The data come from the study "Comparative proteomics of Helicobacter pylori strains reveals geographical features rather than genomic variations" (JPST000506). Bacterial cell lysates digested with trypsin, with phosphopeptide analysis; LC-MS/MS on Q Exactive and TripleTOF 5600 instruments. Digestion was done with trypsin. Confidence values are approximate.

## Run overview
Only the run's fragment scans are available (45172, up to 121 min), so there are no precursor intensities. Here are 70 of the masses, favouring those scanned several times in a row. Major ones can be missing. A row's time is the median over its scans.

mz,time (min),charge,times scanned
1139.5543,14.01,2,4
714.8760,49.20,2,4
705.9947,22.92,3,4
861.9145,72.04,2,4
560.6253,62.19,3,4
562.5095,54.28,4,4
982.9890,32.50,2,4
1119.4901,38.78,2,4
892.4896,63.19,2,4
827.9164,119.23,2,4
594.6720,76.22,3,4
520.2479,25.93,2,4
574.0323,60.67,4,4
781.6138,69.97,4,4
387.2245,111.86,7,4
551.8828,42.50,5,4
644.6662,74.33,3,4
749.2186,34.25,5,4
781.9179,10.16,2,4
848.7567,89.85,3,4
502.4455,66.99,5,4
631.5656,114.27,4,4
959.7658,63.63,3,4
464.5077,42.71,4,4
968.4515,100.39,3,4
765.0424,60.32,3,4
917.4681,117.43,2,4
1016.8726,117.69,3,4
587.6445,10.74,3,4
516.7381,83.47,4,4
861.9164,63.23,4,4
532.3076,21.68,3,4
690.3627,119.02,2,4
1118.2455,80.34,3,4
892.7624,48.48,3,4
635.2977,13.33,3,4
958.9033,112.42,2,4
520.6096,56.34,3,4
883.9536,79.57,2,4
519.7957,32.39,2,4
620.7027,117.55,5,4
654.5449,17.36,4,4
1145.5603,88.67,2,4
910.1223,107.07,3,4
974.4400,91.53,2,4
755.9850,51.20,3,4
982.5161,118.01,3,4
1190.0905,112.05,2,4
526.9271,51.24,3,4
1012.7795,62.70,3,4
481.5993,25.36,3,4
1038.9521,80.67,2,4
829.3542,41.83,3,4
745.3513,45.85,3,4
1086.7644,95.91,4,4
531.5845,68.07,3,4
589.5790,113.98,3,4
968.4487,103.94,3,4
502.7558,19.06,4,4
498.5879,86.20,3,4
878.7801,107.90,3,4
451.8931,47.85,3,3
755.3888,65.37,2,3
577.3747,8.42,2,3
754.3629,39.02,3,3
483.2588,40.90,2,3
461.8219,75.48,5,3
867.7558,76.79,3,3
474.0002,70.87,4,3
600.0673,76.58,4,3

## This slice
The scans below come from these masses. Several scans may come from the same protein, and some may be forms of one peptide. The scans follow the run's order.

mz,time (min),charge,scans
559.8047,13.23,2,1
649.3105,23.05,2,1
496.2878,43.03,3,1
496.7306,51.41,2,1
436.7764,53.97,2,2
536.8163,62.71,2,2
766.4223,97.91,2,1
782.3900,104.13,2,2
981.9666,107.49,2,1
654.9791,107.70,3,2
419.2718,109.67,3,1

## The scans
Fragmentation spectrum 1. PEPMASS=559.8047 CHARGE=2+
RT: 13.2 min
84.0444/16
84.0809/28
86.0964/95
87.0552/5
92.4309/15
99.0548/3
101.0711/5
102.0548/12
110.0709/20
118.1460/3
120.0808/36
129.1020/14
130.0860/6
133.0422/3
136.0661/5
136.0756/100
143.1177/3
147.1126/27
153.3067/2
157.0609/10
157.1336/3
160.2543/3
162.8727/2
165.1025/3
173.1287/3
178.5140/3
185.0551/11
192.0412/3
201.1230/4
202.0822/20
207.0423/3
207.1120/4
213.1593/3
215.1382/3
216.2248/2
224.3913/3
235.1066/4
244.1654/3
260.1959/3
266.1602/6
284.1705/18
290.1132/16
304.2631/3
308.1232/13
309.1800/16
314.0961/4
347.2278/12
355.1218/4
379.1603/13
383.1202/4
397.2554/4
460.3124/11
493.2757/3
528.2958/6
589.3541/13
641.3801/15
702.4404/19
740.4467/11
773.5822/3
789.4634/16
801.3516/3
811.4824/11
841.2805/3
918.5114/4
Fragment annotation:
* 147.1126 = y1 +K
* 284.1705 = y2 +H
* 397.2554 = y3 +L
* 528.2958 = y4 +M
* 641.3801 = y5 +L
* 740.4467 = y6 +V
* 811.4824 = y7 +A
* 308.1232 = b3 +GSY
* 379.1603 = b4 +A
* 129.1020 = y1-H2O
* 130.0860 = y1-NH3
* 266.1602 = y2-H2O
* 290.1132 = b3-H2O
* 207.1120 = int YA-CO
* 213.1593 = int VL
* 235.1066 = int YA
* 84.0809 = imm. K-NH3
* 86.0964 = imm. L/I
* 110.0709 = imm. H
* 136.0756 = imm. Y
Leading candidate: GSYAVLMLHK
Conf.: 99%
Source protein: Glutamine--fructose-6-phosphate aminotransferase [isomerizing] (glmS, A0AAE7PKJ3)

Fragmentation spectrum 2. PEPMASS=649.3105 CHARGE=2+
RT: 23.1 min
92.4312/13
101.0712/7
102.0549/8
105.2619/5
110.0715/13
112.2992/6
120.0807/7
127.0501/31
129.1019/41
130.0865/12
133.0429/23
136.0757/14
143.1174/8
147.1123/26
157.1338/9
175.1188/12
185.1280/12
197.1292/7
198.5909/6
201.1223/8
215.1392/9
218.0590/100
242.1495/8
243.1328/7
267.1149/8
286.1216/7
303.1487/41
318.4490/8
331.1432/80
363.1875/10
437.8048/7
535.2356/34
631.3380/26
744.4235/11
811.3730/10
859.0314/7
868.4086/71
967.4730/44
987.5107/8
Fragment annotation:
* 147.1123 = y1 +K
* 363.1875 = y3 +SE
* 535.2356 = y5 +GD
* 868.4086 = y8 +GYI
* 967.4730 = y9 +V
* 218.0590 = b2 +C[+57.0215]G
* 331.1432 = b3 +I
* 129.1019 = y1-H2O
* 130.0865 = y1-NH3
* 133.0429 = a1
* 303.1487 = a3
* 102.0549 = imm. E
* 136.0757 = imm. Y
Leading candidate: C[+57.0215]GIVGYIGDSEK
Conf.: 99%
Source protein: Glutamine--fructose-6-phosphate aminotransferase [isomerizing] (glmS, A0AAE7PKJ3)

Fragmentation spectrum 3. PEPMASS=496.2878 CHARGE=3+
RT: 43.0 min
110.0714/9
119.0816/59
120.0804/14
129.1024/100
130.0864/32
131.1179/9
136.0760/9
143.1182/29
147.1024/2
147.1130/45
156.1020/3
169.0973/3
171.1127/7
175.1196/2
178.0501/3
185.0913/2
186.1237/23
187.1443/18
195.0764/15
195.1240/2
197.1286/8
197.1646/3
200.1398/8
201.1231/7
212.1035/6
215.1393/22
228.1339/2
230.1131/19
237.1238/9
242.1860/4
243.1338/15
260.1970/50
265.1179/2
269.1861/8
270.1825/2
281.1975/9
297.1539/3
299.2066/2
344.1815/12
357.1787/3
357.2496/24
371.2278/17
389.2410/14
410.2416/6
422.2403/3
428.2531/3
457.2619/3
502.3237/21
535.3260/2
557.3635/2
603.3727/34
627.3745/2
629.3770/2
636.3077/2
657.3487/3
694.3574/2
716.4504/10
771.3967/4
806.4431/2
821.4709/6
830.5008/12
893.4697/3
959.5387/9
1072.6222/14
Fragment annotation:
* 147.1130 = y1 +K
* 260.1970 = y2 +L
* 389.2410 = y3 +E
* 195.1240 = y3++
* 502.3237 = y4 +L
* 603.3727 = y5 +T
* 716.4504 = y6 +L
* 830.5008 = y7 +N
* 959.5387 = y8 +E
* 1072.6222 = y9 +L
* 629.3770 = y11++ +GK
* 230.1131 = b2 +TQ
* 657.3487 = b6
* 771.3967 = b7 +N
* 129.1024 = y1-H2O
* 130.0864 = y1-NH3
* 242.1860 = y2-H2O
* 371.2278 = y3-H2O
* 212.1035 = b2-H2O
* 299.2066 = int GKL
* 344.1815 = int TLE
* 357.1787 = int LEN
* 428.2531 = int GKLE
Leading candidate: TQGKLENLTLELK
Conf.: 99%
Source protein: Glutamine--fructose-6-phosphate aminotransferase [isomerizing] (glmS, A0AAE7PKJ3)

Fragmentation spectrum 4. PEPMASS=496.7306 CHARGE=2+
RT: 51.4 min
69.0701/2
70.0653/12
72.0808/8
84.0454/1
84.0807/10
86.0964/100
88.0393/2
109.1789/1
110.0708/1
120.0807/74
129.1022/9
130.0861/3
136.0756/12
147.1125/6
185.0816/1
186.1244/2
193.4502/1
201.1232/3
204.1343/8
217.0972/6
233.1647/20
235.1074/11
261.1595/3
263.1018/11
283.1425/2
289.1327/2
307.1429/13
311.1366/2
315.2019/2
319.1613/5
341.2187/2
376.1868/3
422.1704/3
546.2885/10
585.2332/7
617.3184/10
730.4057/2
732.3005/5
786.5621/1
Fragment annotation:
* 147.1125 = y1 +K
* 307.1429 = y2 +C[+57.0215]
* 422.1704 = y3 +D
* 585.2332 = y4 +Y
* 732.3005 = y5 +F
* 261.1595 = b2 +IF
* 129.1022 = y1-H2O
* 130.0861 = y1-NH3
* 289.1327 = y2-H2O
* 233.1647 = a2
* 283.1425 = int FY-CO
* 311.1366 = int FY
* 84.0807 = imm. K-NH3
* 86.0964 = imm. L/I
* 88.0393 = imm. D
* 120.0807 = imm. F
* 136.0756 = imm. Y
Leading candidate: IFFYDC[+57.0215]K
Conf.: 99%
Source protein: Helicase (B0X64_05900, A0A2A6TV99)

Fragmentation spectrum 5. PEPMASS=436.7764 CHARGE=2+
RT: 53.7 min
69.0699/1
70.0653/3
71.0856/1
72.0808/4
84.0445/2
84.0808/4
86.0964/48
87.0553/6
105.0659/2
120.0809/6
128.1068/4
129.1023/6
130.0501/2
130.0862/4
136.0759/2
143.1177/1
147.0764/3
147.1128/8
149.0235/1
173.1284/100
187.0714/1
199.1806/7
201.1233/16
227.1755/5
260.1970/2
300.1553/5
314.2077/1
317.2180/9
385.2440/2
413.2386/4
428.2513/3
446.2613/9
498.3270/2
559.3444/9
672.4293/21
Fragment annotation:
* 147.1128 = y1 +K
* 260.1970 = y2 +L
* 317.2180 = y3 +G
* 446.2613 = y4 +E
* 559.3444 = y5 +L
* 672.4293 = y6 +L
* 201.1233 = b2 +SI
* 314.2077 = b3 +L
* 129.1023 = y1-H2O
* 130.0862 = y1-NH3
* 428.2513 = y4-H2O
* 173.1284 = a2
* 187.0714 = int EG
* 199.1806 = int IL-CO
* 227.1755 = int IL
* 300.1553 = int LEG
* 413.2386 = int LLEG
* 84.0445 = imm. E-H2O
* 84.0808 = imm. K-NH3
* 86.0964 = imm. L/I
Leading candidate: SILLEGLK
Conf.: 99%
Source protein: Glutamine--fructose-6-phosphate aminotransferase [isomerizing] (glmS, A0AAE7PKJ3)

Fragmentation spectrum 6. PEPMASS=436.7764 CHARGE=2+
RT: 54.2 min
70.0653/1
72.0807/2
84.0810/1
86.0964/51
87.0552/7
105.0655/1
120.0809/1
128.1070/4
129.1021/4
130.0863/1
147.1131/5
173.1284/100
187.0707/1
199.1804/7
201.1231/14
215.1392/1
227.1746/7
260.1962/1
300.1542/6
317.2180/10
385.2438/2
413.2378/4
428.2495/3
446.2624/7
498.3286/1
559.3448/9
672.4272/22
Same precursor as scan 5. The peaks in common include scan 5's b2, y1, y2, y3, y4, y5 and y6.
Fragment annotation:
* 147.1131 = y1 +K
* 260.1962 = y2 +L
* 317.2180 = y3 +G
* 446.2624 = y4 +E
* 559.3448 = y5 +L
* 672.4272 = y6 +L
* 201.1231 = b2 +SI
* 129.1021 = y1-H2O
* 130.0863 = y1-NH3
* 428.2495 = y4-H2O
* 173.1284 = a2
* 187.0707 = int EG
* 199.1804 = int IL-CO
* 227.1746 = int IL
* 300.1542 = int LEG
* 413.2378 = int LLEG
* 84.0810 = imm. K-NH3
* 86.0964 = imm. L/I
Leading candidate: SILLEGLK
Conf.: 99%
Source protein: Glutamine--fructose-6-phosphate aminotransferase [isomerizing] (glmS, A0AAE7PKJ3)

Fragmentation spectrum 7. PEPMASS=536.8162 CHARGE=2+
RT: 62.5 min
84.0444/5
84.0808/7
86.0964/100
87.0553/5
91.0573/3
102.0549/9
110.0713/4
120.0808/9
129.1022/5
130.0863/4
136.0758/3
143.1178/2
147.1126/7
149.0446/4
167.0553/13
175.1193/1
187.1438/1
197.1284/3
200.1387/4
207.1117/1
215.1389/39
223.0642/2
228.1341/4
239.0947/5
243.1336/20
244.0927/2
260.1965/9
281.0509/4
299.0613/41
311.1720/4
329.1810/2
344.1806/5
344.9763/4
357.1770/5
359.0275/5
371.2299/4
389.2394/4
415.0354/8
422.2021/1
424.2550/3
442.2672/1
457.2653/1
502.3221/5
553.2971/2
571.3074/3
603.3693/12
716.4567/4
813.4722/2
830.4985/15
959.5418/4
Against scan 3, the neutral mass is about 414.22 Da lighter. Shared peaks include that scan's y1, y2, y3, y4, y5, y6, y7 and y8. Moved by the same mass: scan 3's b7 to 357.1770 (b3 here).
Fragment annotation:
* 147.1126 = y1 +K
* 260.1965 = y2 +L
* 389.2394 = y3 +E
* 502.3221 = y4 +L
* 603.3693 = y5 +T
* 716.4567 = y6 +L
* 830.4985 = y7 +N
* 959.5418 = y8 +E
* 243.1336 = b2 +LE
* 357.1770 = b3 +N
* 571.3074 = b5 +LT
* 129.1022 = y1-H2O
* 130.0863 = y1-NH3
* 371.2299 = y3-H2O
* 813.4722 = y7-NH3
* 553.2971 = b5-H2O
* 215.1389 = a2
* 329.1810 = a3
* 200.1387 = int NL-CO
* 228.1341 = int NL
* 244.0927 = int EN
* 344.1806 = int TLE
* 442.2672 = int NLTL
* 457.2653 = int LTLE
* 84.0444 = imm. E-H2O
* 84.0808 = imm. K-NH3
* 86.0964 = imm. L/I
* 87.0553 = imm. N
* 102.0549 = imm. E
Leading candidate: LENLTLELK
Conf.: 99%
Source protein: Glutamine--fructose-6-phosphate aminotransferase [isomerizing] (glmS, A0AAE7PKJ3)

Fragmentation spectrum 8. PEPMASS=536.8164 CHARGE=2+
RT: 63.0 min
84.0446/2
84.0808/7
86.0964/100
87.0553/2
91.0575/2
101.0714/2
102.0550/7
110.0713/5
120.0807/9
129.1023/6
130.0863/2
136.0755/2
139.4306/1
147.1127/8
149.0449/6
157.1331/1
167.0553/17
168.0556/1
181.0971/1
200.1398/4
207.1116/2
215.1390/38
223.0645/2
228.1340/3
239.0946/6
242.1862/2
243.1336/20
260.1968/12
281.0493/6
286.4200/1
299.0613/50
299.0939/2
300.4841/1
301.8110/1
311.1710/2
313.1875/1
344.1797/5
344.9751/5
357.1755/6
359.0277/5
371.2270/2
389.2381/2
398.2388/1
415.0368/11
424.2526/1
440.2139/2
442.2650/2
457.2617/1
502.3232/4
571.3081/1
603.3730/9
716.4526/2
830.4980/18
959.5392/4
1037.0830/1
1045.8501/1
Same precursor as scan 7. Recurring here: that scan's y1, y2, y3, y4, y5, y6, y7 and y8.
Fragment annotation:
* 147.1127 = y1 +K
* 260.1968 = y2 +L
* 389.2381 = y3 +E
* 502.3232 = y4 +L
* 603.3730 = y5 +T
* 716.4526 = y6 +L
* 830.4980 = y7 +N
* 959.5392 = y8 +E
* 243.1336 = b2 +LE
* 357.1755 = b3 +N
* 571.3081 = b5 +LT
* 129.1023 = y1-H2O
* 130.0863 = y1-NH3
* 242.1862 = y2-H2O
* 371.2270 = y3-H2O
* 215.1390 = a2
* 200.1398 = int NL-CO
* 228.1340 = int NL
* 344.1797 = int TLE
* 442.2650 = int NLTL
* 457.2617 = int LTLE
* 84.0446 = imm. E-H2O
* 84.0808 = imm. K-NH3
* 86.0964 = imm. L/I
* 87.0553 = imm. N
* 102.0550 = imm. E
Leading candidate: LENLTLELK
Conf.: 99%
Source protein: Glutamine--fructose-6-phosphate aminotransferase [isomerizing] (glmS, A0AAE7PKJ3)

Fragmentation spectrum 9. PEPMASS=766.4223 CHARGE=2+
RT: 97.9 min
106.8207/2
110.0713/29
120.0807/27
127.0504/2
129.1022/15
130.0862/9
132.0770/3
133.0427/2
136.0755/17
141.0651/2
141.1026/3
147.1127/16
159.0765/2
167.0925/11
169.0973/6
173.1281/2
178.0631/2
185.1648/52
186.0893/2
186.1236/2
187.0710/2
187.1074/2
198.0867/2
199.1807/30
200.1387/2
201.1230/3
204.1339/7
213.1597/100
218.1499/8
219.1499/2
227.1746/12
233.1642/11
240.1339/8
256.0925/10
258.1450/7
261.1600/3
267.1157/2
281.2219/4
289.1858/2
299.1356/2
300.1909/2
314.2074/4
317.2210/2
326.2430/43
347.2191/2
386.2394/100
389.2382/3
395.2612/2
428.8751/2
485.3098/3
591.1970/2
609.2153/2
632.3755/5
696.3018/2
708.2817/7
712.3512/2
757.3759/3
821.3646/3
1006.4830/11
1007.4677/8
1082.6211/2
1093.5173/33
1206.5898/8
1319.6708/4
Fragment annotation:
* 147.1127 = y1 +K
* 218.1499 = y2 +A
* 289.1858 = y3 +A
* 386.2394 = y4 +P
* 485.3098 = y5 +V
* 632.3755 = y6 +F
* 1006.4830 = y10
* 1093.5173 = y11 +S
* 1206.5898 = y12 +I
* 1319.6708 = y13 +L
* 213.1597 = b2 +IV
* 326.2430 = b3 +L
* 129.1022 = y1-H2O
* 130.0862 = y1-NH3
* 200.1387 = y2-H2O
* 201.1230 = y2-NH3
* 185.1648 = a2
* 141.1026 = int PA-CO
* 169.0973 = int PA
* 199.1807 = int LI-CO
* 227.1746 = int LI
* 240.1339 = int PAA
* 258.1450 = int ISG
* 314.2074 = int LIS
* 120.0807 = imm. F
Leading candidate: IVLISGDSDFVPAAK
Conf.: 99%
Source protein: Helicase (B0X64_05900, A0A2A6TV99)

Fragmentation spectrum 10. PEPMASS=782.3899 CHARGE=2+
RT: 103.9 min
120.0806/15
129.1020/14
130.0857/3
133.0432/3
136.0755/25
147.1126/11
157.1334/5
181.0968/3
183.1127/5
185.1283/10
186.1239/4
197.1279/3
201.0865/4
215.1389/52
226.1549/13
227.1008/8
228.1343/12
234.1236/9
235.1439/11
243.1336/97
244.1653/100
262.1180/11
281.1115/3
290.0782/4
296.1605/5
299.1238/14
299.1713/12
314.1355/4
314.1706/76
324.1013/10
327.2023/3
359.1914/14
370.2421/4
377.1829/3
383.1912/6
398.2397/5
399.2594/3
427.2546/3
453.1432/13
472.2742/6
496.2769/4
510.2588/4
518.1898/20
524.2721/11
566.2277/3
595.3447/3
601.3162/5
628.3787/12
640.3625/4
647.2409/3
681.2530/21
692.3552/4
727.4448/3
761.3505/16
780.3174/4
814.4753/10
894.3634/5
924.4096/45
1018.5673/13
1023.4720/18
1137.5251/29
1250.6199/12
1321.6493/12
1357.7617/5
Fragment annotation:
* 147.1126 = y1 +K
* 244.1653 = y2 +P
* 359.1914 = y3 +D
* 472.2742 = y4 +I
* 601.3162 = y5 +E
* 761.3505 = y6 +C[+57.0215]
* 924.4096 = y7 +Y
* 1023.4720 = y8 +V
* 1137.5251 = y9 +N
* 1250.6199 = y10 +L
* 1321.6493 = y11 +A
* 243.1336 = b2 +LE
* 314.1706 = b3 +A
* 427.2546 = b4 +L
* 640.3625 = b6 +NV
* 129.1020 = y1-H2O
* 130.0857 = y1-NH3
* 226.1549 = y2-H2O
* 296.1605 = b3-H2O
* 524.2721 = b5-NH3
* 215.1389 = a2
* 399.2594 = a4
* 157.1334 = int AL-CO
* 185.1283 = int AL
* 201.0865 = int EA
* 228.1343 = int LN
* 290.0782 = int C[+57.0215]E
* 299.1713 = int ALN
* 324.1013 = int YC[+57.0215]
* 327.2023 = int LNV
* 377.1829 = int NVY
* 398.2397 = int ALNV
* 453.1432 = int YC[+57.0215]E
* 518.1898 = int C[+57.0215]EID
* 566.2277 = int YC[+57.0215]EI
* 133.0432 = imm. C(cam)
* 136.0755 = imm. Y
Leading candidate: LEALNVYC[+57.0215]EIDPK
Conf.: 99%
Source protein: Glutamine--fructose-6-phosphate aminotransferase [isomerizing] (glmS, A0AAE7PKJ3)

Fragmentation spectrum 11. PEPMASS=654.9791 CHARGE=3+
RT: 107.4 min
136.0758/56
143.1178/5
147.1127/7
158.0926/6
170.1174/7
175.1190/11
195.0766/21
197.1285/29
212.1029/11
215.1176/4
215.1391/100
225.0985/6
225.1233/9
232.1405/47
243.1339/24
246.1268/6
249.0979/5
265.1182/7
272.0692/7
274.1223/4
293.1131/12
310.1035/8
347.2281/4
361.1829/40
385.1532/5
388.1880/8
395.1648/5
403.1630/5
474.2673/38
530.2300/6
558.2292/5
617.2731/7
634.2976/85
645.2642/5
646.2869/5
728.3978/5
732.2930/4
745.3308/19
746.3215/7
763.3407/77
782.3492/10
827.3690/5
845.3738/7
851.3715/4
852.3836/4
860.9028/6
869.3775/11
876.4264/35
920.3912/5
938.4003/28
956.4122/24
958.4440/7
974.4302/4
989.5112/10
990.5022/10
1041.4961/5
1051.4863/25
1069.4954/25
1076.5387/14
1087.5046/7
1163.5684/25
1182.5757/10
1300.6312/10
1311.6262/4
Fragment annotation:
* 175.1190 = y1 +R
* 232.1405 = y2 +G
* 361.1829 = y3 +E
* 474.2673 = y4 +L
* 634.2976 = y5 +C[+57.0215]
* 763.3407 = y6 +E
* 876.4264 = y7 +L
* 989.5112 = y8 +L
* 1076.5387 = y9 +S
* 1163.5684 = y10 +S
* 1300.6312 = y11 +H
* 860.9028 = y14++ +YEQ
* 243.1339 = b2 +EI
* 974.4302 = b8
* 1087.5046 = b9 +L
* 745.3308 = b12++ +LEC[+57.0215]
* 158.0926 = y1-NH3
* 617.2731 = y5-NH3
* 852.3836 = y14-NH3++
* 225.1233 = b2-H2O
* 388.1880 = b3-H2O
* 782.3492 = b6-H2O
* 869.3775 = b7-H2O
* 956.4122 = b8-H2O
* 1069.4954 = b9-H2O
* 1182.5757 = b10-H2O
* 1311.6262 = b11-H2O
* 215.1391 = a2
* 225.0985 = int HS
* 246.1268 = int C[+57.0215]L-CO
* 265.1182 = int YE-CO
* 274.1223 = int C[+57.0215]L
* 293.1131 = int YE
* 385.1532 = int LEC[+57.0215]-H2O
* 395.1648 = int EQH
* 403.1630 = int LEC[+57.0215]
* 558.2292 = int YEQH
* 136.0758 = imm. Y
Leading candidate: EIYEQHSSLLEC[+57.0215]LEGR
Conf.: 99%
Source protein: Glutamine--fructose-6-phosphate aminotransferase [isomerizing] (glmS, A0AAE7PKJ3)

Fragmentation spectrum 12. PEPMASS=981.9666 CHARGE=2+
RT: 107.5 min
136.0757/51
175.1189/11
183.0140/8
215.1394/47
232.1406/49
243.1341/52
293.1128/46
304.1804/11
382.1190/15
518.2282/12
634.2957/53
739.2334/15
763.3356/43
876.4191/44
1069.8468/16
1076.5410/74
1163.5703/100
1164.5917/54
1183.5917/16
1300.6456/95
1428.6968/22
The same neutral mass as scan 11, in a different charge state and at about the same time. Shared peaks include scan 11's y1, y2, y5, y6, y7, y9, y10 and y11.
Fragment annotation:
* 175.1189 = y1 +R
* 232.1406 = y2 +G
* 634.2957 = y5 +C[+57.0215]LE
* 763.3356 = y6 +E
* 876.4191 = y7 +L
* 1076.5410 = y9 +SL
* 1163.5703 = y10 +S
* 1300.6456 = y11 +H
* 1428.6968 = y12 +Q
* 243.1341 = b2 +EI
* 215.1394 = a2
* 293.1128 = int YE
* 136.0757 = imm. Y
Leading candidate: EIYEQHSSLLEC[+57.0215]LEGR
Conf.: 99%
Source protein: Glutamine--fructose-6-phosphate aminotransferase [isomerizing] (glmS, A0AAE7PKJ3)

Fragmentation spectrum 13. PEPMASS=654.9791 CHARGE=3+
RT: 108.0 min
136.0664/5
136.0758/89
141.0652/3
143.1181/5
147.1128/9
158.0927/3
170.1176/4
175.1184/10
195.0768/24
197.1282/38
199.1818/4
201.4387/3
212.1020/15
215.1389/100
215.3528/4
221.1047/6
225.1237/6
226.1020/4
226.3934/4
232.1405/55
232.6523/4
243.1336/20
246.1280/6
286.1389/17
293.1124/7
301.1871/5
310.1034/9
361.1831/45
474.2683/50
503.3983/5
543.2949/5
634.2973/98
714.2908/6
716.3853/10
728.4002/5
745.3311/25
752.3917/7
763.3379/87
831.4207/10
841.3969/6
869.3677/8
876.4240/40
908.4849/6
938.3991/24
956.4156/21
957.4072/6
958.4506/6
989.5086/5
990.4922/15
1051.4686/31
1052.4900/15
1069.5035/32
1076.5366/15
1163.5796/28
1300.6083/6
The same precursor as scan 11. The peaks in common include scan 11's y3, y4, y5, y6, y7, y8, y9 and y10.
Fragment annotation:
* 175.1184 = y1 +R
* 232.1405 = y2 +G
* 361.1831 = y3 +E
* 474.2683 = y4 +L
* 634.2973 = y5 +C[+57.0215]
* 763.3379 = y6 +E
* 876.4240 = y7 +L
* 989.5086 = y8 +L
* 1076.5366 = y9 +S
* 1163.5796 = y10 +S
* 243.1336 = b2 +EI
* 745.3311 = b12++
* 158.0927 = y1-NH3
* 225.1237 = b2-H2O
* 869.3677 = b7-H2O
* 956.4156 = b8-H2O
* 957.4072 = b8-NH3
* 1069.5035 = b9-H2O
* 215.1389 = a2
* 293.1124 = int YE
* 136.0758 = imm. Y
Leading candidate: EIYEQHSSLLEC[+57.0215]LEGR
Conf.: 99%
Source protein: Glutamine--fructose-6-phosphate aminotransferase [isomerizing] (glmS, A0AAE7PKJ3)

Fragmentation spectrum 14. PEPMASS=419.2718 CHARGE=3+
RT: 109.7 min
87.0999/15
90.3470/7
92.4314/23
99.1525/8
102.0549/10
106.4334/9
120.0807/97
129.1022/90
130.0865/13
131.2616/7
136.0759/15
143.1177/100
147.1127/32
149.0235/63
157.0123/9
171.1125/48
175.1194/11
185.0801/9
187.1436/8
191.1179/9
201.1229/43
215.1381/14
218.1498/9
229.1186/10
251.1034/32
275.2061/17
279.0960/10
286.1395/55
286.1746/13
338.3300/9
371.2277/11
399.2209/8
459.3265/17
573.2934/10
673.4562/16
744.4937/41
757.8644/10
Fragment annotation:
* 147.1127 = y1 +K
* 275.2061 = y2 +K
* 459.3265 = y4 +AL
* 673.4562 = y6 +TL
* 744.4937 = y7 +A
* 171.1125 = b2 +IG
* 399.2209 = b4 +LD
* 129.1022 = y1-H2O
* 130.0865 = y1-NH3
* 143.1177 = a2
* 371.2277 = a4
* 286.1395 = int GLD
* 286.1746 = int IAT
Leading candidate: IGLDIATLALKK
Conf.: 98%
Source protein: Helicase (B0X64_05900, A0A2A6TV99)

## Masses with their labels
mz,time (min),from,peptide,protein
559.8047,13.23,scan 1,GSYAVLMLHK,glmS
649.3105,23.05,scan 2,C[+57.0215]GIVGYIGDSEK,glmS
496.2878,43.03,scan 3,TQGKLENLTLELK,glmS
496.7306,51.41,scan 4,IFFYDC[+57.0215]K,Helicase (A0A2A6TV99)
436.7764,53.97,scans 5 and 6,SILLEGLK,glmS
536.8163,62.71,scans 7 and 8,LENLTLELK,glmS
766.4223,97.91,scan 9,IVLISGDSDFVPAAK,Helicase (A0A2A6TV99)
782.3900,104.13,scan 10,LEALNVYC[+57.0215]EIDPK,glmS
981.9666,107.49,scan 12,EIYEQHSSLLEC[+57.0215]LEGR,glmS
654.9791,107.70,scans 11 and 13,EIYEQHSSLLEC[+57.0215]LEGR,glmS
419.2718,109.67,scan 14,IGLDIATLALKK,Helicase (A0A2A6TV99)

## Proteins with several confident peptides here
- Scans 1, 2, 3, 5, 6, 7, 8, 10, 11, 12 and 13: 7 peptides of Glutamine--fructose-6-phosphate aminotransferase [isomerizing] (glmS, A0AAE7PKJ3). These scans cover residues 2-13, 15-22, 47-59, 155-164 and 251-279 of its 597 residues.
- Scans 4, 9 and 14: 3 peptides of Helicase (B0X64_05900, A0A2A6TV99). These scans cover residues 61-67, 159-170 and 175-189 of its 230 residues.